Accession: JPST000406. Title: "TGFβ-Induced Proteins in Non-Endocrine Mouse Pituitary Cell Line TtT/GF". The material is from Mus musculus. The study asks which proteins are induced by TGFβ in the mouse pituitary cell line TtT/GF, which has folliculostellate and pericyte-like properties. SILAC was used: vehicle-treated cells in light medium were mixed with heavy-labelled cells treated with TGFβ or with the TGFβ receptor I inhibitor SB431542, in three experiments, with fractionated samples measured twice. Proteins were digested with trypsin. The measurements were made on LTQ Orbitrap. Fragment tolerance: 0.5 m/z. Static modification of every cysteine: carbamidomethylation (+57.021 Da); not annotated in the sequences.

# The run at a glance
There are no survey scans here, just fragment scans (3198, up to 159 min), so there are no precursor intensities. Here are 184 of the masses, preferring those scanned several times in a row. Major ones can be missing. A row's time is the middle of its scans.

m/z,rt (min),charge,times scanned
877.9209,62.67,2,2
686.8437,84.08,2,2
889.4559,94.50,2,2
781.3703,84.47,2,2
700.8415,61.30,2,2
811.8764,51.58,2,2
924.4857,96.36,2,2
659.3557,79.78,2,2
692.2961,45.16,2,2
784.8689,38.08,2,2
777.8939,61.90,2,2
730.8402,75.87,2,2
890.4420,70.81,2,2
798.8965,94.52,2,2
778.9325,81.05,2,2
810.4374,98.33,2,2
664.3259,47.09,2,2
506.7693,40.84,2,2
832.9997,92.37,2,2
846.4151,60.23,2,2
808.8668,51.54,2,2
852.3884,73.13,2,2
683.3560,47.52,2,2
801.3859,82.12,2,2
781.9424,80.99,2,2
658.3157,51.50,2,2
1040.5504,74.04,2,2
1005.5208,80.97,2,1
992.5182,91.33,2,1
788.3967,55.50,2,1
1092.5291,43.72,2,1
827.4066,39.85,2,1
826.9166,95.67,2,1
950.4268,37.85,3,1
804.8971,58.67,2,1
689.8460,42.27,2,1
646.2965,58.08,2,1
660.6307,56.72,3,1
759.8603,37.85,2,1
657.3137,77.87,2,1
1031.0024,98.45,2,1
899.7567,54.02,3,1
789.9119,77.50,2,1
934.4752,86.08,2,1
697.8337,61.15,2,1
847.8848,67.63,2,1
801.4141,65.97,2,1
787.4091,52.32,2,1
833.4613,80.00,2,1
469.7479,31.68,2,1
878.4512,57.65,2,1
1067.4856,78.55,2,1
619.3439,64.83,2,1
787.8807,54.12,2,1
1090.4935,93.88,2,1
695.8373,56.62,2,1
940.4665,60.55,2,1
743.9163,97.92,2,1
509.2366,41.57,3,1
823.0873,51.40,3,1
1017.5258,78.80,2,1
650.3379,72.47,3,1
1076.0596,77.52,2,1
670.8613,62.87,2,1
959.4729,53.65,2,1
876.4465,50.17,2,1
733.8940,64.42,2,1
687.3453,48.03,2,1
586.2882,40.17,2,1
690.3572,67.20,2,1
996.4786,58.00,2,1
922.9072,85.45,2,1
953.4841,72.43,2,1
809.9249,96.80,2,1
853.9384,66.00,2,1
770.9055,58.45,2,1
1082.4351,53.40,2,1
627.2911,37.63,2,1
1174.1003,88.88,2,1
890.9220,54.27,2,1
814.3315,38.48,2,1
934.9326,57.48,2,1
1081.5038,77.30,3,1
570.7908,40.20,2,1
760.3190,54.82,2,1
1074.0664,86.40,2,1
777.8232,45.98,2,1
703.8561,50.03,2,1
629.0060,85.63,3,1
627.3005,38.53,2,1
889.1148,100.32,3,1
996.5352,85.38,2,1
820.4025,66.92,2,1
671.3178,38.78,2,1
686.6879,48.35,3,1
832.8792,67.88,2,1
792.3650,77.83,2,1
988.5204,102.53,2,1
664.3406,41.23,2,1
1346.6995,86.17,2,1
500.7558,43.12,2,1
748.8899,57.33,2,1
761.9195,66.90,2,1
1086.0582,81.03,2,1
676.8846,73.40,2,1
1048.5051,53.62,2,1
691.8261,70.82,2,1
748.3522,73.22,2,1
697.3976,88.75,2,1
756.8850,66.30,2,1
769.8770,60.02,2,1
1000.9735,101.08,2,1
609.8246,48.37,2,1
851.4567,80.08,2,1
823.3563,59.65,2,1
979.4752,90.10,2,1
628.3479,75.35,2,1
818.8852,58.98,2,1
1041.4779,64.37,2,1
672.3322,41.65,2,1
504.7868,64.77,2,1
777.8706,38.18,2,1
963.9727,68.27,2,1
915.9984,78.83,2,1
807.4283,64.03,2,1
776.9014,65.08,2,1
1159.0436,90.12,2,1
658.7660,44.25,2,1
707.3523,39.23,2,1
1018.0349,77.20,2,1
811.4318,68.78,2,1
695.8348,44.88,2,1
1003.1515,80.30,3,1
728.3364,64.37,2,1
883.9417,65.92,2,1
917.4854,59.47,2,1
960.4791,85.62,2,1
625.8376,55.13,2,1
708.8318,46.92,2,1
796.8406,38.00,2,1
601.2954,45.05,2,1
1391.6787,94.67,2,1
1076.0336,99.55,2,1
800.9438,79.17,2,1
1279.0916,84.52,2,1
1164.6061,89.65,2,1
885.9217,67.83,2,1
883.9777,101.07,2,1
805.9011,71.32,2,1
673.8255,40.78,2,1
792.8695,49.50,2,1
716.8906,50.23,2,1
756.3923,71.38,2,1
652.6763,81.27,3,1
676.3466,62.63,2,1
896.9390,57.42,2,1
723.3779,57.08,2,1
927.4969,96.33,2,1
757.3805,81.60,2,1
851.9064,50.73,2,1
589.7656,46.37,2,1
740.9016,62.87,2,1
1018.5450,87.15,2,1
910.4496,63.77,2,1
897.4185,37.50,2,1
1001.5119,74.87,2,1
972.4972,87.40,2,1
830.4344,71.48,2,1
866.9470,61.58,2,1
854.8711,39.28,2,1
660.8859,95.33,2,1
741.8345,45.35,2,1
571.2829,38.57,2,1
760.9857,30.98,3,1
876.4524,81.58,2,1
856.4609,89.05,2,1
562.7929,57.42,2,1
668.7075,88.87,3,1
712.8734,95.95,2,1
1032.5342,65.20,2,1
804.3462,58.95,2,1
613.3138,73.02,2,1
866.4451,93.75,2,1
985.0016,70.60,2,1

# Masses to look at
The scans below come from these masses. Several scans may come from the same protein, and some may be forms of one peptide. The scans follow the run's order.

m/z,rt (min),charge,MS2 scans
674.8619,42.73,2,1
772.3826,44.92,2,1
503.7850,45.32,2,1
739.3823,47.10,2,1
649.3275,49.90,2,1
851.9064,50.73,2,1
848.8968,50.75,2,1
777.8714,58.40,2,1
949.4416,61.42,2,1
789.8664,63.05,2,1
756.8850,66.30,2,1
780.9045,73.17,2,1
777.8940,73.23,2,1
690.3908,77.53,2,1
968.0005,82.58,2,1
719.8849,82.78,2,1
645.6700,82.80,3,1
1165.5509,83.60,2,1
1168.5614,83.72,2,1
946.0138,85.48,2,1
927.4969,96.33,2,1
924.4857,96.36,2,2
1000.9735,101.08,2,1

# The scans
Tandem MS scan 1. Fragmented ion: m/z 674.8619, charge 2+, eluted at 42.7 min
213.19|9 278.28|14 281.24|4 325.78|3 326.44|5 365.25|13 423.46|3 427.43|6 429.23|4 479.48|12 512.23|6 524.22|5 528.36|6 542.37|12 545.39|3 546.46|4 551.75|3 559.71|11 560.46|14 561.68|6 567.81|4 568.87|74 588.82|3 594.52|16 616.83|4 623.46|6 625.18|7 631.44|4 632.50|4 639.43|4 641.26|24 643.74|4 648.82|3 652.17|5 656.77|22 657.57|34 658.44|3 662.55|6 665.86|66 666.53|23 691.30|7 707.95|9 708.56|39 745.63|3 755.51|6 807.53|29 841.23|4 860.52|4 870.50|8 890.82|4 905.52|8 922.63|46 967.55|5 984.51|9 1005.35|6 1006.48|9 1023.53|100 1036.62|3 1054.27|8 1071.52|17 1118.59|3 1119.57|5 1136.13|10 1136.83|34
Identified fragments: y2 +PR[Label:13C(6)] = 278.28, y3 +S = 365.25, y4 +N = 479.48, y5 +D = 594.52, y6 +N = 708.56, y7 +V = 807.53, y8 +D = 922.63, y9 +T = 1023.53, y10 +I = 1136.83, y10(2+) = 568.87, b2 +VL = 213.19, b3 +I = 326.44, b4 +T = 427.43, b5 +D = 542.37, b6 +V = 641.26, b7 +N = 755.51, b8 +D = 870.50, b9 +N = 984.51, b10 +S = 1071.52, y6-17 = 691.30, y8-17 = 905.52, y9-17 = 1006.48, y10-18 = 1118.59, y10-17 = 1119.57, b5-18 = 524.22, b6-18 = 623.46, b9-17 = 967.55, prec-18(2+) = 665.86
Putative peptide: VLITDVNDNSPR[Label:13C(6)]
Confidence: high, 99%
Protein: Protocadherin 7 (Pcdh7, A0A0A6YY83)

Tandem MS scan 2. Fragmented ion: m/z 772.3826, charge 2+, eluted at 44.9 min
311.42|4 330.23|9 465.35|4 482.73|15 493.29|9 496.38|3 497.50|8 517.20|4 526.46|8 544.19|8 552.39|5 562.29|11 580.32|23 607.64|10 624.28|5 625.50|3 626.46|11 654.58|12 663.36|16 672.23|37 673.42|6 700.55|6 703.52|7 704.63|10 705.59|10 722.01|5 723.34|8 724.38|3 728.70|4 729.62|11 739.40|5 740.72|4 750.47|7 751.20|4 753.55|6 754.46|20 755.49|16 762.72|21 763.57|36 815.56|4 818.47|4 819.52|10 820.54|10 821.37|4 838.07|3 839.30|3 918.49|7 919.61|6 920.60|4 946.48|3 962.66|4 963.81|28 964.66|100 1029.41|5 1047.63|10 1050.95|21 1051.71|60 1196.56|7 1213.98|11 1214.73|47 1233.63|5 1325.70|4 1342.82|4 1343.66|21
Identified fragments: y3 +SAK[Label:13C(6)] = 311.42, y5 +DA = 497.50, y6 +E = 626.46, y9 +PQL = 964.66, y9(2+) = 482.73, y10 +S = 1051.71, y10(2+) = 526.46, y11 +Y = 1214.73, y12 +E = 1343.66, y12(2+) = 672.23, b3 +SIE = 330.23, b4 +Y = 493.29, b5 +S = 580.32, b8 +PQL = 918.49, b9 +E = 1047.63, b11 +DA = 1233.63, y12-18 = 1325.70, b5-18 = 562.29, a4 = 465.35, a5 = 552.39, prec-18(2+) = 763.57
Putative peptide: SIEYSPQLEDASAK[Label:13C(6)]
Confidence: high, 99%
Protein: Basement membrane-specific heparan sulfate proteoglycan core protein (Hspg2, Q05793)

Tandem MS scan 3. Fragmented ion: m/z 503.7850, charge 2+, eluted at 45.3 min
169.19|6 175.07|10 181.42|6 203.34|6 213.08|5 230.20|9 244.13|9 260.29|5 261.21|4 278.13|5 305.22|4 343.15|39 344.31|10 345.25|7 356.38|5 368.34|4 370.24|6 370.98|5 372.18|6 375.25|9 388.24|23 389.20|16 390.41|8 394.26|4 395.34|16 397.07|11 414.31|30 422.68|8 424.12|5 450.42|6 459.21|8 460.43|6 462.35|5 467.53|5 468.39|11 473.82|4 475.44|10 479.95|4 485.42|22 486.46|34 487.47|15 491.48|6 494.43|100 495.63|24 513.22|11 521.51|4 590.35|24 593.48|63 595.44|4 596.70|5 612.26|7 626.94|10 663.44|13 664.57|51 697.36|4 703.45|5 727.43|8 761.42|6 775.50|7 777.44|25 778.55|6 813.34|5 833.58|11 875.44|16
Identified fragments: y1 +R[Label:13C(6)] = 181.42, y3 +DV = 395.34, y4 +V = 494.43, y5 +V = 593.48, y6 +A = 664.57, y7 +L = 777.44, b2 +ND = 230.20, b3 +L = 343.15, b4 +A = 414.31, b5 +V = 513.22, b7 +VD = 727.43, b2-17 = 213.08, b6-17 = 595.44, y4 iso1 = 495.63, y7 iso1 = 778.55
Putative peptide: NDLAVVDVR[Label:13C(6)]
Confidence: high, 99%
Protein: Nucleolin (Ncl, P09405)

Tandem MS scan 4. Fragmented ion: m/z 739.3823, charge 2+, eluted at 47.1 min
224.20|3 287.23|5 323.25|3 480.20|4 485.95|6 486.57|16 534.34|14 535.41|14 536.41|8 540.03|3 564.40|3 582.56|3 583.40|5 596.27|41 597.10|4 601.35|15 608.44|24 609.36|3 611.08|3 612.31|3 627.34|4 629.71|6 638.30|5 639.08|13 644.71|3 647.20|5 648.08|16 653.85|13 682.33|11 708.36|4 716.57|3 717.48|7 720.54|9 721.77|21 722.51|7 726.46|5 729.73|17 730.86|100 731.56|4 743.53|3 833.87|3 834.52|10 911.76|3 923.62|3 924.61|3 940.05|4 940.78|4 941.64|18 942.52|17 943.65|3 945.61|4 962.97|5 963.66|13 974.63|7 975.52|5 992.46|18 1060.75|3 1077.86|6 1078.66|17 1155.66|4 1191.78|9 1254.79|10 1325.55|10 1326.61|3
Identified fragments: y2 +AK[Label:13C(6)] = 224.20, y3 +V = 323.25, y4 +Y = 486.57, y5 +D = 601.35, y7 +VK[Label:13C(6)] = 834.52, y8 +E = 963.66, y9 +D = 1078.66, y9(2+) = 540.03, y10 +L = 1191.78, y10(2+) = 596.27, y11(2+) +D = 653.85, y12(2+) +G = 682.33, b3 +NGD = 287.23, b7 = 743.53, b9 +K[Label:13C(6)]D = 992.46, b10 +Y = 1155.66, b11 +V = 1254.79, b12 +A = 1325.55, y5-18 = 583.40, y6-18 = 717.48, y8-18 = 945.61, y9-18 = 1060.75, b6-17 = 627.34, b7-17 = 726.46, b9-18 = 974.63, prec-18(2+) = 730.86, b12 iso1 = 1326.61
Putative peptide: NGDLDEVK[Label:13C(6)]DYVAK[Label:13C(6)]
Confidence: high, 99%
Protein: Myotrophin (Mtpn, P62774)

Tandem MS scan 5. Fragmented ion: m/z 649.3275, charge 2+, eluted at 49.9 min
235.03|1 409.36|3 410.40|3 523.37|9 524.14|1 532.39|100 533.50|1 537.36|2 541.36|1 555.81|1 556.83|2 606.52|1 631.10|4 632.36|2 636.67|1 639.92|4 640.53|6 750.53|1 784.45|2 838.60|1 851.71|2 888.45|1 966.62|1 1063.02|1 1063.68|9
Identified fragments: y4 = 523.37, y7 +TNL = 851.71, y9 +PD = 1063.68, y9(2+) = 532.39, prec-18(2+) = 640.53
Putative peptide: AYPDTNLLNDR[Label:13C(6)]
Confidence: high, 99%
Protein: G1/S-specific cyclin-D1 (Ccnd1, P25322)

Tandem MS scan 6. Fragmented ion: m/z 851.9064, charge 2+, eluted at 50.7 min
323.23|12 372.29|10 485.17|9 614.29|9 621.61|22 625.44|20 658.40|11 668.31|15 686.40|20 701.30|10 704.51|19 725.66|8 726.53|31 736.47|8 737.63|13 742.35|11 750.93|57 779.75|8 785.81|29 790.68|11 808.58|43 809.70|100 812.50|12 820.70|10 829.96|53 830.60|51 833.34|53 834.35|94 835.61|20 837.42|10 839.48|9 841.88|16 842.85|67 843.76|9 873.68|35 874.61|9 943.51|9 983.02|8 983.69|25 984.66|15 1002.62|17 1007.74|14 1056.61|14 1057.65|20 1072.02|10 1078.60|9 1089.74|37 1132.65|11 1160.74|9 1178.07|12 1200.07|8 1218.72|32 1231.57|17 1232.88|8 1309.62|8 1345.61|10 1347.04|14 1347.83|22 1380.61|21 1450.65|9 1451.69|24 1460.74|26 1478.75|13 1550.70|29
Identified fragments: y3 +AVK[Label:13C(6)] = 323.23, y6 +CAA = 625.44, y7 +T = 726.53, y8 +F = 873.68, y9 +E = 1002.62, y10 +S = 1089.74, y11 +E = 1218.72, y12 +E = 1347.83, y13 +L = 1460.74, b4 = 485.17, b5 +E = 614.29, b6 +S = 701.30, b7 +E = 830.60, b9 +FT = 1078.60, b11 +CA = 1309.62, b12 +A = 1380.61, b13 +A = 1451.69, b14 +V = 1550.70, b7-18 = 812.50, prec-18(2+) = 842.85, y8 iso1 = 874.61
Putative peptide: NQLEESEFTCAAAVK[Label:13C(6)]
Confidence: high, 99%
Protein: Unconventional myosin-XVIIIa (Myo18a, Q9JMH9)

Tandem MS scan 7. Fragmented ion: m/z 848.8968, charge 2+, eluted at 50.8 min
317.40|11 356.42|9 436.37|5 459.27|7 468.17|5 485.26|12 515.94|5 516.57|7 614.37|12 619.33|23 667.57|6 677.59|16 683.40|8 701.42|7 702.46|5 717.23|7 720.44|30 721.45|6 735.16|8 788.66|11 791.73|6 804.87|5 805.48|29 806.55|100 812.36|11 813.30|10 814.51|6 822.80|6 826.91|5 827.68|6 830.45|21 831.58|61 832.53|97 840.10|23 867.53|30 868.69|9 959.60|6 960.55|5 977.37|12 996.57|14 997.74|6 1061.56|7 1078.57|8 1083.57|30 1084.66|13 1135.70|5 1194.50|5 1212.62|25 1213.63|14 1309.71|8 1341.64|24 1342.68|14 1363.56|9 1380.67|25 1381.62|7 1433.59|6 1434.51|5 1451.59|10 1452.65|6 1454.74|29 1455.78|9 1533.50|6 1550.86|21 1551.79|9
Relative to scan 6, this peptide measures about 6.02 Da lighter. The peaks in common include that scan's b5, b6, b7, b9, b11, b12, b13 and b14. Moved by the same mass: scan 6's y3 to 317.40, y6 to 619.33, y7 to 720.44, y8 to 867.53, y9 to 996.57.
Identified fragments: y3 +AVK = 317.40, y5 +AA = 459.27, y6 +C = 619.33, y7 +T = 720.44, y8 +F = 867.53, y9 +E = 996.57, y10 +S = 1083.57, y11 +E = 1212.62, y12 +E = 1341.64, y13 +L = 1454.74, b3 +NQL = 356.42, b4 +E = 485.26, b5 +E = 614.37, b6 +S = 701.42, b7 +E = 830.45, b8 +F = 977.37, b9 +T = 1078.57, b11 +CA = 1309.71, b12 +A = 1380.67, b13 +A = 1451.59, b14 +V = 1550.86, y11-18 = 1194.50, b4-17 = 468.17, b6-18 = 683.40, b7-18 = 812.36, b8-18 = 959.60, b9-17 = 1061.56, b12-17 = 1363.56, b13-18 = 1433.59, prec-18(2+) = 840.10, y7 iso1 = 721.45, y8 iso1 = 868.69, y9 iso1 = 997.74, y10 iso1 = 1084.66, y11 iso1 = 1213.63, y12 iso1 = 1342.68, b12 iso1 = 1381.62, b13-18 iso1 = 1434.51, b13 iso1 = 1452.65, y13 iso1 = 1455.78, b14 iso1 = 1551.79
Putative peptide: NQLEESEFTCAAAVK
Confidence: high, 99%
Protein: Unconventional myosin-XVIIIa (Myo18a, Q9JMH9)

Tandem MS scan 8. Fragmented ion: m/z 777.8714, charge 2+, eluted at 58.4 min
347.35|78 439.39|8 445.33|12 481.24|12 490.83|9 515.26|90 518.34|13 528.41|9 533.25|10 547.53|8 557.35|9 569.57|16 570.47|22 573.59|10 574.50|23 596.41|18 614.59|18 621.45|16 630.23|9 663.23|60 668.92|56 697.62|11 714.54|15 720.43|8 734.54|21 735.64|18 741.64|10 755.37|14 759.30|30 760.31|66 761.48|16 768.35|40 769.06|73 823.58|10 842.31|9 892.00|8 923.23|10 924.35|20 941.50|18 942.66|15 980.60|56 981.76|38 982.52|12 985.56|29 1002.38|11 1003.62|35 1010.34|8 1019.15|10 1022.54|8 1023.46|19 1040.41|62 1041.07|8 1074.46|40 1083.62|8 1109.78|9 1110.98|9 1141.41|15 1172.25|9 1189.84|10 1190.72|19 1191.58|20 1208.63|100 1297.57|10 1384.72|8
Identified fragments: y3 +PPK[Label:13C(6)] = 347.35, y5 +PA = 515.26, y6 +V = 614.59, y9 +CND = 1003.62, y10 +A = 1074.46, y11 +D = 1189.84, y12(2+) +F = 668.92, b4 = 481.24, b8 = 941.50, b9 +V = 1040.41, b11 +PA = 1208.63, y6-18 = 596.41, y9-18 = 985.56, b8-17 = 924.35, b9-18 = 1022.54, b9-17 = 1023.46, b11-18 = 1190.72, b11-17 = 1191.58, b13-18 = 1384.72, prec-18(2+) = 769.06
Putative peptide: FAFDACNDVPAPPK[Label:13C(6)]
Confidence: high, 99%
Protein: Scaffold attachment factor B1 (Safb, D3YXK2) (or a close relative)

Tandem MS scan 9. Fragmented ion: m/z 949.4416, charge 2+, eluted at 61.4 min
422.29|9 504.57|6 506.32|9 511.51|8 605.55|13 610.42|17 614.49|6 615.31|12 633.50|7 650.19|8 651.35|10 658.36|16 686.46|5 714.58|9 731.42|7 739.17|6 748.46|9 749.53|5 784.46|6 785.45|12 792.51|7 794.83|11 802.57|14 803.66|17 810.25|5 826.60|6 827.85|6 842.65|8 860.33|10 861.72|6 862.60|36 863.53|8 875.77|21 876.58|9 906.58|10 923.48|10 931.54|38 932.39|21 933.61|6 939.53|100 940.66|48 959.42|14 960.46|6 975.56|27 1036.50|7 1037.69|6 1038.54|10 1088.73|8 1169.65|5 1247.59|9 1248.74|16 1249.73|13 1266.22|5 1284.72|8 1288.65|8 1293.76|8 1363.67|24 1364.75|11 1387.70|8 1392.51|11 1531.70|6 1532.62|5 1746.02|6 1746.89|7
Identified fragments: y4 = 504.57, y5 +E = 633.50, y6 +D = 748.46, y7 +N = 862.60, y8 +I = 975.56, y9 +L = 1088.73, y10 +C = 1248.74, y11 +D = 1363.67, y12(2+) +I = 739.17, y13(2+) +E = 803.66, b3 +YEE = 422.29, b6 +IDC = 810.25, b7 +L = 923.48, b8 +I = 1036.50, b12 = 1531.70, b14 +TI = 1746.02, y6-17 = 731.42, b6-18 = 792.51, b10-18 = 1247.59, y6 iso1 = 749.53, y7 iso1 = 863.53, b8 iso1 = 1037.69, y10 iso1 = 1249.73, y11 iso1 = 1364.75, b12 iso1 = 1532.62, b14 iso1 = 1746.89
Putative peptide: YEEIDCLINDEHTIK[Label:13C(6)]
Confidence: fairly high, 90%
Protein: D-glucuronyl C5-epimerase (Glce, Q9EPS3)

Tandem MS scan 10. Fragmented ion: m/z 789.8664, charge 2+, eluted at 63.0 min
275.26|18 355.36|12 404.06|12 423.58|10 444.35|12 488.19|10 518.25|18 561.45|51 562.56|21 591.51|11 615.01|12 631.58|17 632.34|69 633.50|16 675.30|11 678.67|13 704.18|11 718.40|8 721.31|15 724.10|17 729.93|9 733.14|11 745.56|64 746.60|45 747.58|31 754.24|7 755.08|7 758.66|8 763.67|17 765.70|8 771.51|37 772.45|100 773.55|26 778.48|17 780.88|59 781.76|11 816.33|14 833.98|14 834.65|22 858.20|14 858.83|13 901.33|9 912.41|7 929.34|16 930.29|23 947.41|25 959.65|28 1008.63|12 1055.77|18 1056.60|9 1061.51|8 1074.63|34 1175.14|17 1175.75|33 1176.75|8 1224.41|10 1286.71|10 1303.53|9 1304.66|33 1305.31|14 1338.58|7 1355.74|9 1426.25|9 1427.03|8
Identified fragments: y3 +MAK[Label:13C(6)] = 355.36, y4 +Y = 518.25, y5 +N = 632.34, y6 +I = 745.56, y8 +TL = 959.65, y9 +D = 1074.63, y10 +T = 1175.75, y11 +E = 1304.66, y12(2+) +C = 733.14, b2 +NC = 275.26, b3 +E = 404.06, b6 +TDT = 721.31, b8 +LI = 947.41, b9 +N = 1061.51, b10 +Y = 1224.41, b11 +M = 1355.74, y11-18 = 1286.71, b4-17 = 488.19, b6-17 = 704.18, b7-18 = 816.33, b8-18 = 929.34, b11-17 = 1338.58, prec-18(2+) = 780.88, y5 iso1 = 633.50, y10 iso1 = 1176.75
Putative peptide: NCETDTLINYMAK[Label:13C(6)]
Confidence: high, 99%
Protein: SEC24 homolog C, COPII coat complex component (Sec24c, G3X972)

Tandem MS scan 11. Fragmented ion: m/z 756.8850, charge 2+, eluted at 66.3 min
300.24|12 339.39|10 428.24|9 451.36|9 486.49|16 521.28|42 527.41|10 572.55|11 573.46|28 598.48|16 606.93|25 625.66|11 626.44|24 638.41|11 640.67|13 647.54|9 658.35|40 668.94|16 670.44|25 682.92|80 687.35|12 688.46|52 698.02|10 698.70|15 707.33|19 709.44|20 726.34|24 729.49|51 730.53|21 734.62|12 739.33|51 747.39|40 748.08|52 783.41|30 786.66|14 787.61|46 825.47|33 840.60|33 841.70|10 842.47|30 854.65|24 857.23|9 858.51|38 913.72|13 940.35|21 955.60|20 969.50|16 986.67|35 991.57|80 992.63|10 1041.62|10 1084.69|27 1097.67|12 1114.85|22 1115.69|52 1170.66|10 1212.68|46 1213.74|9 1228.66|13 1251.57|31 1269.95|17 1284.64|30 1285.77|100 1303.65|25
Identified fragments: y3 +EGK[Label:13C(6)] = 339.39, y4 +F = 486.49, y5 +S = 573.46, y6 +D = 688.46, y7 +V = 787.61, y8 +A = 858.51, y9 +Q = 986.67, y10 +E = 1115.69, y11 +L = 1228.66, y12 +G = 1285.77, b5 = 527.41, b8 +QAV = 825.47, b12 = 1303.65, y6-18 = 670.44, y10-18 = 1097.67, b6-17 = 638.41, b7-17 = 709.44, prec-18(2+) = 748.08
Putative peptide: VQGLEQAVDSFEGK[Label:13C(6)]
Confidence: high, 99%
Protein: BAG family molecular chaperone regulator 3 (Bag3, Q9JLV1)

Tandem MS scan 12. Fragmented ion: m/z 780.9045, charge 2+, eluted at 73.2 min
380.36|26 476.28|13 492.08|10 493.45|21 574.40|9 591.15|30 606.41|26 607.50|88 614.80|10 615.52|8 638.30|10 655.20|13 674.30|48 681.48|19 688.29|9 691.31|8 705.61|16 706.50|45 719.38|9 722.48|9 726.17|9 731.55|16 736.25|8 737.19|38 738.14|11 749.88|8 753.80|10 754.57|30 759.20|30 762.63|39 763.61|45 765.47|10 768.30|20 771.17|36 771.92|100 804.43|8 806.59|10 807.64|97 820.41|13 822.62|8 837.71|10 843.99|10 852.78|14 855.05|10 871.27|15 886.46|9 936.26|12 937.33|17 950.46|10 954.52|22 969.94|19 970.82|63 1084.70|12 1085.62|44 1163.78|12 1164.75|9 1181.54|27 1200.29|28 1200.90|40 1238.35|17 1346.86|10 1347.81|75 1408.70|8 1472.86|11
Identified fragments: y4 = 380.36, y5 +L = 493.45, y6 +N = 607.50, y7 +V = 706.50, y8 +T = 807.64, y9 +Y = 970.82, y10 +D = 1085.62, y11 +D = 1200.90, y12 +F = 1347.81, y12(2+) = 674.30, y13(2+) +N = 731.55, b4 = 476.28, b5 +D = 591.15, b6 +Y = 754.57, b8 +TV = 954.52, b10 +NL = 1181.54, b13 +GGL = 1408.70, b5-17 = 574.40, b6-18 = 736.25, b10-18 = 1163.78, prec-18(2+) = 771.92, b10-18 iso1 = 1164.75
Putative peptide: VNFDDYTVNLGGLK[Label:13C(6)]
Confidence: high, 99%
Protein: Glutamine--fructose-6-phosphate aminotransferase [isomerizing] 1 (Gfpt1, P47856)

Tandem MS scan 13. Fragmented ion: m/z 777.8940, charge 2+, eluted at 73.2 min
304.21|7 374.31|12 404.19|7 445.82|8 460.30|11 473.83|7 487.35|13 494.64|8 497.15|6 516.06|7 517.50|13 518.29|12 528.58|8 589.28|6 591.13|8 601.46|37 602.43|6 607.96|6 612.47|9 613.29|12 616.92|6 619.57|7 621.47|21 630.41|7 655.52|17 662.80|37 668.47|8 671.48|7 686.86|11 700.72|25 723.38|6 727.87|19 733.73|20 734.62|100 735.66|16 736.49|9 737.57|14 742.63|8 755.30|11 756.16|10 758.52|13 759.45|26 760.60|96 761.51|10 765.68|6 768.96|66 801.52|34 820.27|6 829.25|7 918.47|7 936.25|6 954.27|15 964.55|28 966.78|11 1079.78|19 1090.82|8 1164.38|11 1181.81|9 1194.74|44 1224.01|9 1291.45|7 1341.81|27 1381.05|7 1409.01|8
Relative to scan 12, the neutral mass is about 6.02 Da lighter. Recurring here: that scan's b5, b8 and b10. Shifted by that mass: scan 12's y4 to 374.31, y5 to 487.35, y6 to 601.46, y7 to 700.72, y8 to 801.52.
Identified fragments: y4 = 374.31, y5 +L = 487.35, y6 +N = 601.46, y7 +V = 700.72, y8 +T = 801.52, y9 +Y = 964.55, y10 +D = 1079.78, y11 +D = 1194.74, y12 +F = 1341.81, y12(2+) = 671.48, b5 = 591.13, b8 +YTV = 954.27, b10 +NL = 1181.81, y9-18(2+) = 473.83, prec-18(2+) = 768.96, y6 iso1 = 602.43
Putative peptide: VNFDDYTVNLGGLK
Confidence: high, 99%
Protein: Glutamine--fructose-6-phosphate aminotransferase [isomerizing] 1 (Gfpt1, P47856)

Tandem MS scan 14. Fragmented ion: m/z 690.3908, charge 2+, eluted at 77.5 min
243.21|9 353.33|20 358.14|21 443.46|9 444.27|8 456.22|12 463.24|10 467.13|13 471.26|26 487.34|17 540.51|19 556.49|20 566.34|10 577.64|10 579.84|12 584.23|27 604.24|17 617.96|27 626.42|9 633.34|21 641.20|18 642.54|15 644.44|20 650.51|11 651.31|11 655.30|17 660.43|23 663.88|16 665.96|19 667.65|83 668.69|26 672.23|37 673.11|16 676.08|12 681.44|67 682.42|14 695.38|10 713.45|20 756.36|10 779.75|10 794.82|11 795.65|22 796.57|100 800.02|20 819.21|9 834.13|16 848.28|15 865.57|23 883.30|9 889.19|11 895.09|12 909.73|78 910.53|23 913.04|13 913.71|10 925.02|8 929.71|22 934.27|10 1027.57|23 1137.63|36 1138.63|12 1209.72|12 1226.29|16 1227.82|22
Identified fragments: y3 +SIK[Label:13C(6)] = 353.33, y6 +SIN = 667.65, y7 +E = 796.57, y8 +L = 909.73, y10 +DI = 1137.63, b2 +LE = 243.21, b3 +D = 358.14, b4 +I = 471.26, b5 +L = 584.23, b6 +E = 713.45, b8 +SI = 913.71, b9 +N = 1027.57, b11 +SI = 1227.82, b5-18 = 566.34, b6-18 = 695.38, b11-18 = 1209.72, a5 = 556.49, prec-18(2+) = 681.44, y6 iso1 = 668.69, y10 iso1 = 1138.63
Putative peptide: LEDILESINSIK[Label:13C(6)]
Confidence: high, 99%
Protein: Transmembrane emp24 domain-containing protein 5 (Tmed5, Q9CXE7)

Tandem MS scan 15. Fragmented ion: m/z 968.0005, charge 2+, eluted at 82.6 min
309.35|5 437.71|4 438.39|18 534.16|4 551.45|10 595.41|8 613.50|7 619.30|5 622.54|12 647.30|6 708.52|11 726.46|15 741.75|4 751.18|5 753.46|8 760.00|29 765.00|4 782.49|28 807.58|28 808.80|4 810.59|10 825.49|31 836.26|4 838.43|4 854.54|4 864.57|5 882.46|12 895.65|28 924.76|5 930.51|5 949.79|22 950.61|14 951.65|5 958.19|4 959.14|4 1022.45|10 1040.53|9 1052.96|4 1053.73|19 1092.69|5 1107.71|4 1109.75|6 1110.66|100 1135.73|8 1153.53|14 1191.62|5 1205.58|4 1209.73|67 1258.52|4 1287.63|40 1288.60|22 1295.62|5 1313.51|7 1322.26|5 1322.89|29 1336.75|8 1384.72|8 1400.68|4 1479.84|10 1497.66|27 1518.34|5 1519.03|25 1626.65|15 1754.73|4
Identified fragments: y2 +QR[Label:13C(6)] = 309.35, y3 +E = 438.39, y4 +L = 551.45, y5 +A = 622.54, y6 +C = 782.49, y7 +L = 895.65, y9 +SA = 1053.73, y10 +G = 1110.66, y11 +V = 1209.73, y12 +I = 1322.89, y14 +PV = 1519.03, y14(2+) = 760.00, y15(2+) +T = 810.59, b6 = 613.50, b7 +I = 726.46, b8 +V = 825.49, b9 +G = 882.46, b11 +SA = 1040.53, b12 +L = 1153.53, b14 +CA = 1384.72, b15 +L = 1497.66, b16 +E = 1626.65, y10-18 = 1092.69, y11-18 = 1191.62, y14-18(2+) = 751.18, b6-18 = 595.41, b7-18 = 708.52, b8-18 = 807.58, b9-18 = 864.57, b11-18 = 1022.45, b12-18 = 1135.73, b13-18 = 1295.62, b15-18 = 1479.84, a9 = 854.54
Putative peptide: GEETPVIVGSALCALEQR[Label:13C(6)]
Confidence: high, 99%
Protein: Elongation factor Tu, mitochondrial (Tufm, Q8BFR5)

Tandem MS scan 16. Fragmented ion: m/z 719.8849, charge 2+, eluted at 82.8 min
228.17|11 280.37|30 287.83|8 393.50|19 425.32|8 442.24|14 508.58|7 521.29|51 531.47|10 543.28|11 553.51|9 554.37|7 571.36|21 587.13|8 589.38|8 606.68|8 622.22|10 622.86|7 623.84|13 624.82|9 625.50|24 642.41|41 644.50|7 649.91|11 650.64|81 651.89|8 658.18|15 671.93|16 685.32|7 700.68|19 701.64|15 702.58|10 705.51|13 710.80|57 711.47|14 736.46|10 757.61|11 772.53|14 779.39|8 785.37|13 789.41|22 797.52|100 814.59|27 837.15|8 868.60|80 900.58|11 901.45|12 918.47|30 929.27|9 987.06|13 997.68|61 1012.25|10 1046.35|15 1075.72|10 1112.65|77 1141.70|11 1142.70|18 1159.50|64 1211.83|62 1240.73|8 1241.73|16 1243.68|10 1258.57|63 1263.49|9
Identified fragments: y2 +VR[Label:13C(6)] = 280.37, y3 +L = 393.50, y4 +Q = 521.29, y5 +E = 650.64, y6 +F = 797.52, y7 +A = 868.60, y8 +E = 997.68, y9 +D = 1112.65, y10 +V = 1211.83, y10(2+) = 606.68, b2 +LN = 228.17, b4 +VD = 442.24, b5 +E = 571.36, b6 +A = 642.41, b7 +F = 789.41, b8 +E = 918.47, b10 +QL = 1159.50, b11 +V = 1258.57, y6-18 = 779.39, b4-17 = 425.32, b5-18 = 553.51, b6-17 = 625.50, b7-17 = 772.53, b8-18 = 900.58, b8-17 = 901.45, b10-18 = 1141.70, b10-17 = 1142.70, b11-18 = 1240.73, b11-17 = 1241.73, a5 = 543.28, prec-18(2+) = 710.80
Putative peptide: LNVDEAFEQLVR[Label:13C(6)]
Confidence: high, 99%
Protein: Ras-related protein R-Ras (Rras, P10833)

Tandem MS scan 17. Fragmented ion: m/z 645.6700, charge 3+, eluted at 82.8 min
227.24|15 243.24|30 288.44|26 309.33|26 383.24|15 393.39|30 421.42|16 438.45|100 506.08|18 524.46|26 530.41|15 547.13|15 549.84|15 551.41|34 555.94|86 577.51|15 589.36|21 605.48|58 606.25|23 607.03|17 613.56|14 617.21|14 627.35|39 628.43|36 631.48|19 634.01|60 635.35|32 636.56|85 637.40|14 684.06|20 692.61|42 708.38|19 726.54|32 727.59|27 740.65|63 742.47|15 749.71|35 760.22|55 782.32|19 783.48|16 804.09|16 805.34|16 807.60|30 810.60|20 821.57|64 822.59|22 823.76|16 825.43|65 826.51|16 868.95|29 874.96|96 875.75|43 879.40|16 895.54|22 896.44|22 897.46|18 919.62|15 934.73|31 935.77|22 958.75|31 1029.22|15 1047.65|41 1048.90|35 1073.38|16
Same neutral mass as scan 15, at another charge and at about the same time. The peaks in common include scan 15's b8, y2, y3, y4, y6, y7, y14(2+) and y15(2+).
Identified fragments: y2 +QR[Label:13C(6)] = 309.33, y3 +E = 438.45, y4 +L = 551.41, y6 +CA = 782.32, y7 +L = 895.54, y10(2+) +GSA = 555.94, y11(2+) +V = 605.48, y14(2+) +PVI = 760.22, y15(2+) +T = 810.60, y16(2+) +E = 874.96, b6 = 613.56, b7 +I = 726.54, b8 +V = 825.43, b12(2+) = 577.51, b15(2+) +CAL = 749.71, b7-18 = 708.38, b8-18 = 807.60, b14-18(2+) = 684.06, b15-18(2+) = 740.65, b8 iso1 = 826.51
Putative peptide: GEETPVIVGSALCALEQR[Label:13C(6)]
Confidence: high, 99%
Protein: Elongation factor Tu, mitochondrial (Tufm, Q8BFR5)

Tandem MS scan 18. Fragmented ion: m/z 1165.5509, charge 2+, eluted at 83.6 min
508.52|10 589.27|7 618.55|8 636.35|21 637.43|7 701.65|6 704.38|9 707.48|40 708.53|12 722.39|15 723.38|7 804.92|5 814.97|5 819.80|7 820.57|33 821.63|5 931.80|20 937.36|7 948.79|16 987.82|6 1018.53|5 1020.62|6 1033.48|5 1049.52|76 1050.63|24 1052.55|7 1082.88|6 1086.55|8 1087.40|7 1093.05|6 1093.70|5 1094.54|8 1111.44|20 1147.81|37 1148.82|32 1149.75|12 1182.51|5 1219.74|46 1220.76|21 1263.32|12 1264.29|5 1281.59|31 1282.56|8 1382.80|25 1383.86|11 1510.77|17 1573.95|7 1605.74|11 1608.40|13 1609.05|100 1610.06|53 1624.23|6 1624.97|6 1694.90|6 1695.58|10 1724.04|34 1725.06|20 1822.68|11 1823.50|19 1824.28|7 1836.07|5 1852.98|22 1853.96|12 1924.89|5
Identified fragments: y4 = 508.52, y5 +Q = 636.35, y6 +A = 707.48, y7 +L = 820.57, y8 +Q = 948.79, y9 +T = 1049.52, y11 +AV = 1219.74, y14 +PEY = 1609.05, y14(2+) = 804.92, y15 +D = 1724.04, y16 +E = 1852.98, y19(2+) +YGV = 1086.55, b7 = 722.39, b10 +PEY = 1111.44, b11 +A = 1182.51, b12 +V = 1281.59, b14 +TQ = 1510.77, b16 +LA = 1694.90, y5-18 = 618.55, y16-17 = 1836.07, b6-18 = 589.27, b7-18 = 704.38, b10-18 = 1093.70, b15-18 = 1605.74, y12 or b13 = 1382.80, y5 iso1 = 637.43, y6 iso1 = 708.53, b7 iso1 = 723.38, y7 iso1 = 821.63, y9 iso1 = 1050.63, y11 iso1 = 1220.76, b12 iso1 = 1282.56, y14 iso1 = 1610.06, y15 iso1 = 1725.06, y16 iso1 = 1853.96
Putative peptide: ASYGVEDPEYAVTQLAQTTMR
Confidence: high, 99%
Protein: Stomatin-like protein 2, mitochondrial (Stoml2, Q99JB2)

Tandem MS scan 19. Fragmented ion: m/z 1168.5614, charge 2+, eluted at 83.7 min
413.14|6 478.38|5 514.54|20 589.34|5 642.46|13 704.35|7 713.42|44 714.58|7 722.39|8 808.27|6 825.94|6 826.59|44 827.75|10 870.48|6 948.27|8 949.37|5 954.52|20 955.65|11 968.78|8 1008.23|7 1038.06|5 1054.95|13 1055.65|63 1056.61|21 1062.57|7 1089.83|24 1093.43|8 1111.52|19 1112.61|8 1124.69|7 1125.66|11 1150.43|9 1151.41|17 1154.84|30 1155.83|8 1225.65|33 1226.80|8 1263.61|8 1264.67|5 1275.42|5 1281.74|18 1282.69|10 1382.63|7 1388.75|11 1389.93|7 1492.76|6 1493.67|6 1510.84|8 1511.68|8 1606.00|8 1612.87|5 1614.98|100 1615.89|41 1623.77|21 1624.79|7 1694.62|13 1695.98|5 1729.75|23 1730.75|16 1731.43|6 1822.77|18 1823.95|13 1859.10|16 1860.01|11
Against scan 18, the neutral mass is about 6.02 Da heavier. Shared peaks include that scan's b7, b10, b12, b14 and b16. Shifted by that mass: scan 18's y4 to 514.54, y5 to 642.46, y6 to 713.42, y7 to 826.59, y8 to 954.52.
Identified fragments: y3 +TMR[Label:13C(6)] = 413.14, y4 +T = 514.54, y5 +Q = 642.46, y6 +A = 713.42, y7 +L = 826.59, y8 +Q = 954.52, y9 +T = 1055.65, y10 +V = 1154.84, y11 +A = 1225.65, y12 +Y = 1388.75, y14 +PE = 1614.98, y15 +D = 1729.75, y16 +E = 1859.10, y18(2+) +GV = 1008.23, y19(2+) +Y = 1089.83, b5 = 478.38, b7 +ED = 722.39, b9 +PE = 948.27, b10 +Y = 1111.52, b12 +AV = 1281.74, b13 +T = 1382.63, b14 +Q = 1510.84, b15 +L = 1623.77, b16 +A = 1694.62, b17 +Q = 1822.77, b6-18 = 589.34, b7-18 = 704.35, b10-18 = 1093.43, b12-18 = 1263.61, b14-18 = 1492.76, b15-18 = 1606.00, y6 iso1 = 714.58, y7 iso1 = 827.75, b9 iso1 = 949.37, y8 iso1 = 955.65, y9 iso1 = 1056.61, b10 iso1 = 1112.61, y10 iso1 = 1155.83, y11 iso1 = 1226.80, b12-18 iso1 = 1264.67, b12 iso1 = 1282.69, y12 iso1 = 1389.93, b14 iso1 = 1511.68, y14 iso1 = 1615.89, b15 iso1 = 1624.79, y15 iso1 = 1730.75, b17 iso1 = 1823.95, y16 iso1 = 1860.01
Putative peptide: ASYGVEDPEYAVTQLAQTTMR[Label:13C(6)]
Confidence: high, 99%
Protein: Stomatin-like protein 2, mitochondrial (Stoml2, Q99JB2)

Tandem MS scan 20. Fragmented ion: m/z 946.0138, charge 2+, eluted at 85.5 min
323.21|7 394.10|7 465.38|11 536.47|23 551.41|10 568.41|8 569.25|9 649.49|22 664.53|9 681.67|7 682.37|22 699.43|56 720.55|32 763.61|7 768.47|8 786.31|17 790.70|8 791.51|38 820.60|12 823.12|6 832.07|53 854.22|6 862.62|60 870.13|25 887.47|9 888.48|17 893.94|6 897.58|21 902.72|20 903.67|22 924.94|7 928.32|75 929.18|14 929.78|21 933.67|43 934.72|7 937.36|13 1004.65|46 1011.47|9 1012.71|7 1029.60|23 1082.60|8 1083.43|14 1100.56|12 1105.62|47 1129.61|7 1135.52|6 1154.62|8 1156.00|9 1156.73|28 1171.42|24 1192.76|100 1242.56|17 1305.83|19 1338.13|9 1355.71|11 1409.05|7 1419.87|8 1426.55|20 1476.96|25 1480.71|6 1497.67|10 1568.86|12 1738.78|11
Identified fragments: y3 +AVK[Label:13C(6)] = 323.21, y4 +A = 394.10, y5 +A = 465.38, y6 +A = 536.47, y7 +L = 649.49, y8 +A = 720.55, y9 +A = 791.51, y10 +A = 862.62, y11 +A = 933.67, y12 +A = 1004.65, y13 +T = 1105.62, y14 +S = 1192.76, y15 +L = 1305.83, y16 +N = 1419.87, y17 +G = 1476.96, y19(2+) +GE = 832.07, y20(2+) +I = 888.48, b7 = 699.43, b8 +S = 786.31, b9 +T = 887.47, b11 +AA = 1029.60, b12 +A = 1100.56, b13 +A = 1171.42, b14 +A = 1242.56, b15 +L = 1355.71, b16 +A = 1426.55, b17 +A = 1497.67, b18 +A = 1568.86, b20 +AV = 1738.78, y19-18(2+) = 823.12, b6-18 = 568.41, b6-17 = 569.25, b7-17 = 682.37, b8-18 = 768.47, b11-18 = 1011.47, b12-18 = 1082.60, b12-17 = 1083.43, b13-17 = 1154.62, b17-17 = 1480.71, prec-18(2+) = 937.36, y11 iso1 = 934.72
Putative peptide: DIGEGNLSTAAAAALAAAAVK[Label:13C(6)]
Confidence: high, 99%
Protein: SWI/SNF complex subunit SMARCC2 (Smarcc2, Q6PDG5)

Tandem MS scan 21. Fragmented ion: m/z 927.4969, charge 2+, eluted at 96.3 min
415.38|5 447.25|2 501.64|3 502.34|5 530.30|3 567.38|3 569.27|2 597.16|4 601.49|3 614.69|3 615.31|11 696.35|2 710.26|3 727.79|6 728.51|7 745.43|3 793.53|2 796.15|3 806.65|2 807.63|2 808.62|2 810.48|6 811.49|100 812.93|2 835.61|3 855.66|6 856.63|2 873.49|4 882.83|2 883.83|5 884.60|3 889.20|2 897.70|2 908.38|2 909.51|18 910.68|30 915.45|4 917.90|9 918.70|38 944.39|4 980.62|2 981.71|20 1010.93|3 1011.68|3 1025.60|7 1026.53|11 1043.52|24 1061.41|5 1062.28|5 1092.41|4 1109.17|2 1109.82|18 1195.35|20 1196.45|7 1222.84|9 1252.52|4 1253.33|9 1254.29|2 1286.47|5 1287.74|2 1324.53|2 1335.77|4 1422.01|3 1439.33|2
Identified fragments: y3 +SFR[Label:13C(6)] = 415.38, y4 +D = 530.30, y5 +A = 601.49, y7 +PL = 811.49, y8 +V = 910.68, y9 +A = 981.71, y10 +Q = 1109.82, y11 +L = 1222.84, y12 +L = 1335.77, b7 = 745.43, b8 +Q = 873.49, b10 +AV = 1043.52, b5-17 = 502.34, b6-17 = 615.31, b7-17 = 728.51, b8-18 = 855.66, b10-18 = 1025.60, b10-17 = 1026.53, b14-18 = 1422.01, prec-18(2+) = 918.70
Putative peptide: QGFGELLQAVPLADSFR[Label:13C(6)]
Confidence: high, 99%
Protein: DNA repair nuclease/redox regulator APEX1 (Apex1, P28352)

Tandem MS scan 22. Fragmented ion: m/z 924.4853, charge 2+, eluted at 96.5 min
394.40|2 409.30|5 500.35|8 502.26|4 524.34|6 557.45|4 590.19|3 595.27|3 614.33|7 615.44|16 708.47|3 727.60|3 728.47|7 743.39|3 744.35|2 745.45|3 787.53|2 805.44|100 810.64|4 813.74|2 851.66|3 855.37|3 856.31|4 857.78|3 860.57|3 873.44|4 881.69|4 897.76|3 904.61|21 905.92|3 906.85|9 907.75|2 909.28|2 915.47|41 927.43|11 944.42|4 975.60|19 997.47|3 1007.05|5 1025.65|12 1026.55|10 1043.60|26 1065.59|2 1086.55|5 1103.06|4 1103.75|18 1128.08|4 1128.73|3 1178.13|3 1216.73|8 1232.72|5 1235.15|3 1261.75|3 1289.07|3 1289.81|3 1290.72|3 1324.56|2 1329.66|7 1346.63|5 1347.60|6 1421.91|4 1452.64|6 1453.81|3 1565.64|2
Against scan 21, this peptide measures about 6.02 Da lighter. Shared peaks include scan 21's b7, b8 and b10. Shifted by that mass: scan 21's y3 to 409.30, y4 to 524.34, y5 to 595.27, y7 to 805.44, y8 to 904.61.
Identified fragments: y3 +SFR = 409.30, y4 +D = 524.34, y5 +A = 595.27, y6 +L = 708.47, y7 +P = 805.44, y8 +V = 904.61, y9 +A = 975.60, y10 +Q = 1103.75, y11 +L = 1216.73, y16(2+) = 860.57, b7 = 745.45, b8 +Q = 873.44, b9 +A = 944.42, b10 +V = 1043.60, y7-18 = 787.53, y10-17 = 1086.55, b5-17 = 502.26, b6-18 = 614.33, b6-17 = 615.44, b7-17 = 728.47, b9-17 = 927.43, b10-18 = 1025.65, b14-18 = 1421.91, prec-18(2+) = 915.47
Putative peptide: QGFGELLQAVPLADSFR
Confidence: high, 99%
Protein: DNA repair nuclease/redox regulator APEX1 (Apex1, P28352)

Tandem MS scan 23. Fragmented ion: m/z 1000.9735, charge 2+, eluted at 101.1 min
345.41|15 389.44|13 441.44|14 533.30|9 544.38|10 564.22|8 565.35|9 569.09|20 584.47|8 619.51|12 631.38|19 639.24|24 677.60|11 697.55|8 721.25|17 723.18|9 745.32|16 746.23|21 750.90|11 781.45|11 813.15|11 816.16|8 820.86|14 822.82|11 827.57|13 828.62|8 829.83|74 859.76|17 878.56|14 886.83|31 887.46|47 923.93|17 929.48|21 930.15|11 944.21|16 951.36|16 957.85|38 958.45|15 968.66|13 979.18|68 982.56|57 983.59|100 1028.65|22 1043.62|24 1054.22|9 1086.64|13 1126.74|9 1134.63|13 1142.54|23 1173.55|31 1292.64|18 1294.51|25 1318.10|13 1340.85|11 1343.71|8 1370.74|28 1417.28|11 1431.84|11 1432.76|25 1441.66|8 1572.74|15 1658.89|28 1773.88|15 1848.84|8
Identified fragments: y5 = 631.38, y6 +D = 746.23, y8 +VL = 958.45, y9 +Q = 1086.64, y10 +S = 1173.55, y12 +QM = 1432.76, y13(2+) +E = 781.45, y14 +P = 1658.89, y14(2+) = 829.83, y15 +D = 1773.88, y15(2+) = 887.46, y16(2+) +L = 944.21, b5 = 569.09, b6 +Q = 697.55, b9 +MSQ = 1043.62, b10 +V = 1142.54, b12 +LD = 1370.74, b13 +A = 1441.66, b14 +M = 1572.74, b16 +FE = 1848.84
Putative peptide: NLDPEQMSQVLDAMFEK[Label:13C(6)]
Confidence: high, 99%
Protein: cAMP-dependent protein kinase type II-beta regulatory subunit (Prkar2b, P31324)

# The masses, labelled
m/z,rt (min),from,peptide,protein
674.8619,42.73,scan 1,VLITDVNDNSPR[Label:13C(6)],Pcdh7
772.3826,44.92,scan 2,SIEYSPQLEDASAK[Label:13C(6)],Hspg2
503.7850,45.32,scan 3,NDLAVVDVR[Label:13C(6)],Ncl
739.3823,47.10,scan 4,NGDLDEVK[Label:13C(6)]DYVAK[Label:13C(6)],Mtpn
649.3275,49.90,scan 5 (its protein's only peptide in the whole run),AYPDTNLLNDR[Label:13C(6)],Ccnd1 (rests on one peptide)
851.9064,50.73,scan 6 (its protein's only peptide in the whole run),NQLEESEFTCAAAVK[Label:13C(6)],Myo18a (rests on one peptide)
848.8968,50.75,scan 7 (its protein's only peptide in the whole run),NQLEESEFTCAAAVK,Myo18a (rests on one peptide)
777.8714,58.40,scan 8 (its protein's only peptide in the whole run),FAFDACNDVPAPPK[Label:13C(6)],Safb (or a close relative) (rests on one peptide)
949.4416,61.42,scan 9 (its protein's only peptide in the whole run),YEEIDCLINDEHTIK[Label:13C(6)],Glce (rests on one peptide)
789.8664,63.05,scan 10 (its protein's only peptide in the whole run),NCETDTLINYMAK[Label:13C(6)],Sec24c (rests on one peptide)
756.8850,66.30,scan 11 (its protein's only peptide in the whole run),VQGLEQAVDSFEGK[Label:13C(6)],Bag3 (rests on one peptide)
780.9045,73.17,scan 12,VNFDDYTVNLGGLK[Label:13C(6)],Gfpt1
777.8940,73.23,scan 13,VNFDDYTVNLGGLK,Gfpt1
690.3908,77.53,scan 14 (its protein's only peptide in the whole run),LEDILESINSIK[Label:13C(6)],Tmed5 (rests on one peptide)
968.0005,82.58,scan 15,GEETPVIVGSALCALEQR[Label:13C(6)],Tufm
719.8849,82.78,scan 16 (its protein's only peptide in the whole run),LNVDEAFEQLVR[Label:13C(6)],Rras (rests on one peptide)
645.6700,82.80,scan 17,GEETPVIVGSALCALEQR[Label:13C(6)],Tufm
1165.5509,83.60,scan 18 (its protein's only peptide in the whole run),ASYGVEDPEYAVTQLAQTTMR,Stoml2 (rests on one peptide)
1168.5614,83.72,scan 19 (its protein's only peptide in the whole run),ASYGVEDPEYAVTQLAQTTMR[Label:13C(6)],Stoml2 (rests on one peptide)
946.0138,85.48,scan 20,DIGEGNLSTAAAAALAAAAVK[Label:13C(6)],Smarcc2
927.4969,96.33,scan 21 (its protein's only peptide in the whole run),QGFGELLQAVPLADSFR[Label:13C(6)],Apex1 (rests on one peptide)
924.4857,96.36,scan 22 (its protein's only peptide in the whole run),QGFGELLQAVPLADSFR,Apex1 (rests on one peptide)
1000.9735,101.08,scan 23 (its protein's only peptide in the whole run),NLDPEQMSQVLDAMFEK[Label:13C(6)],Prkar2b (rests on one peptide)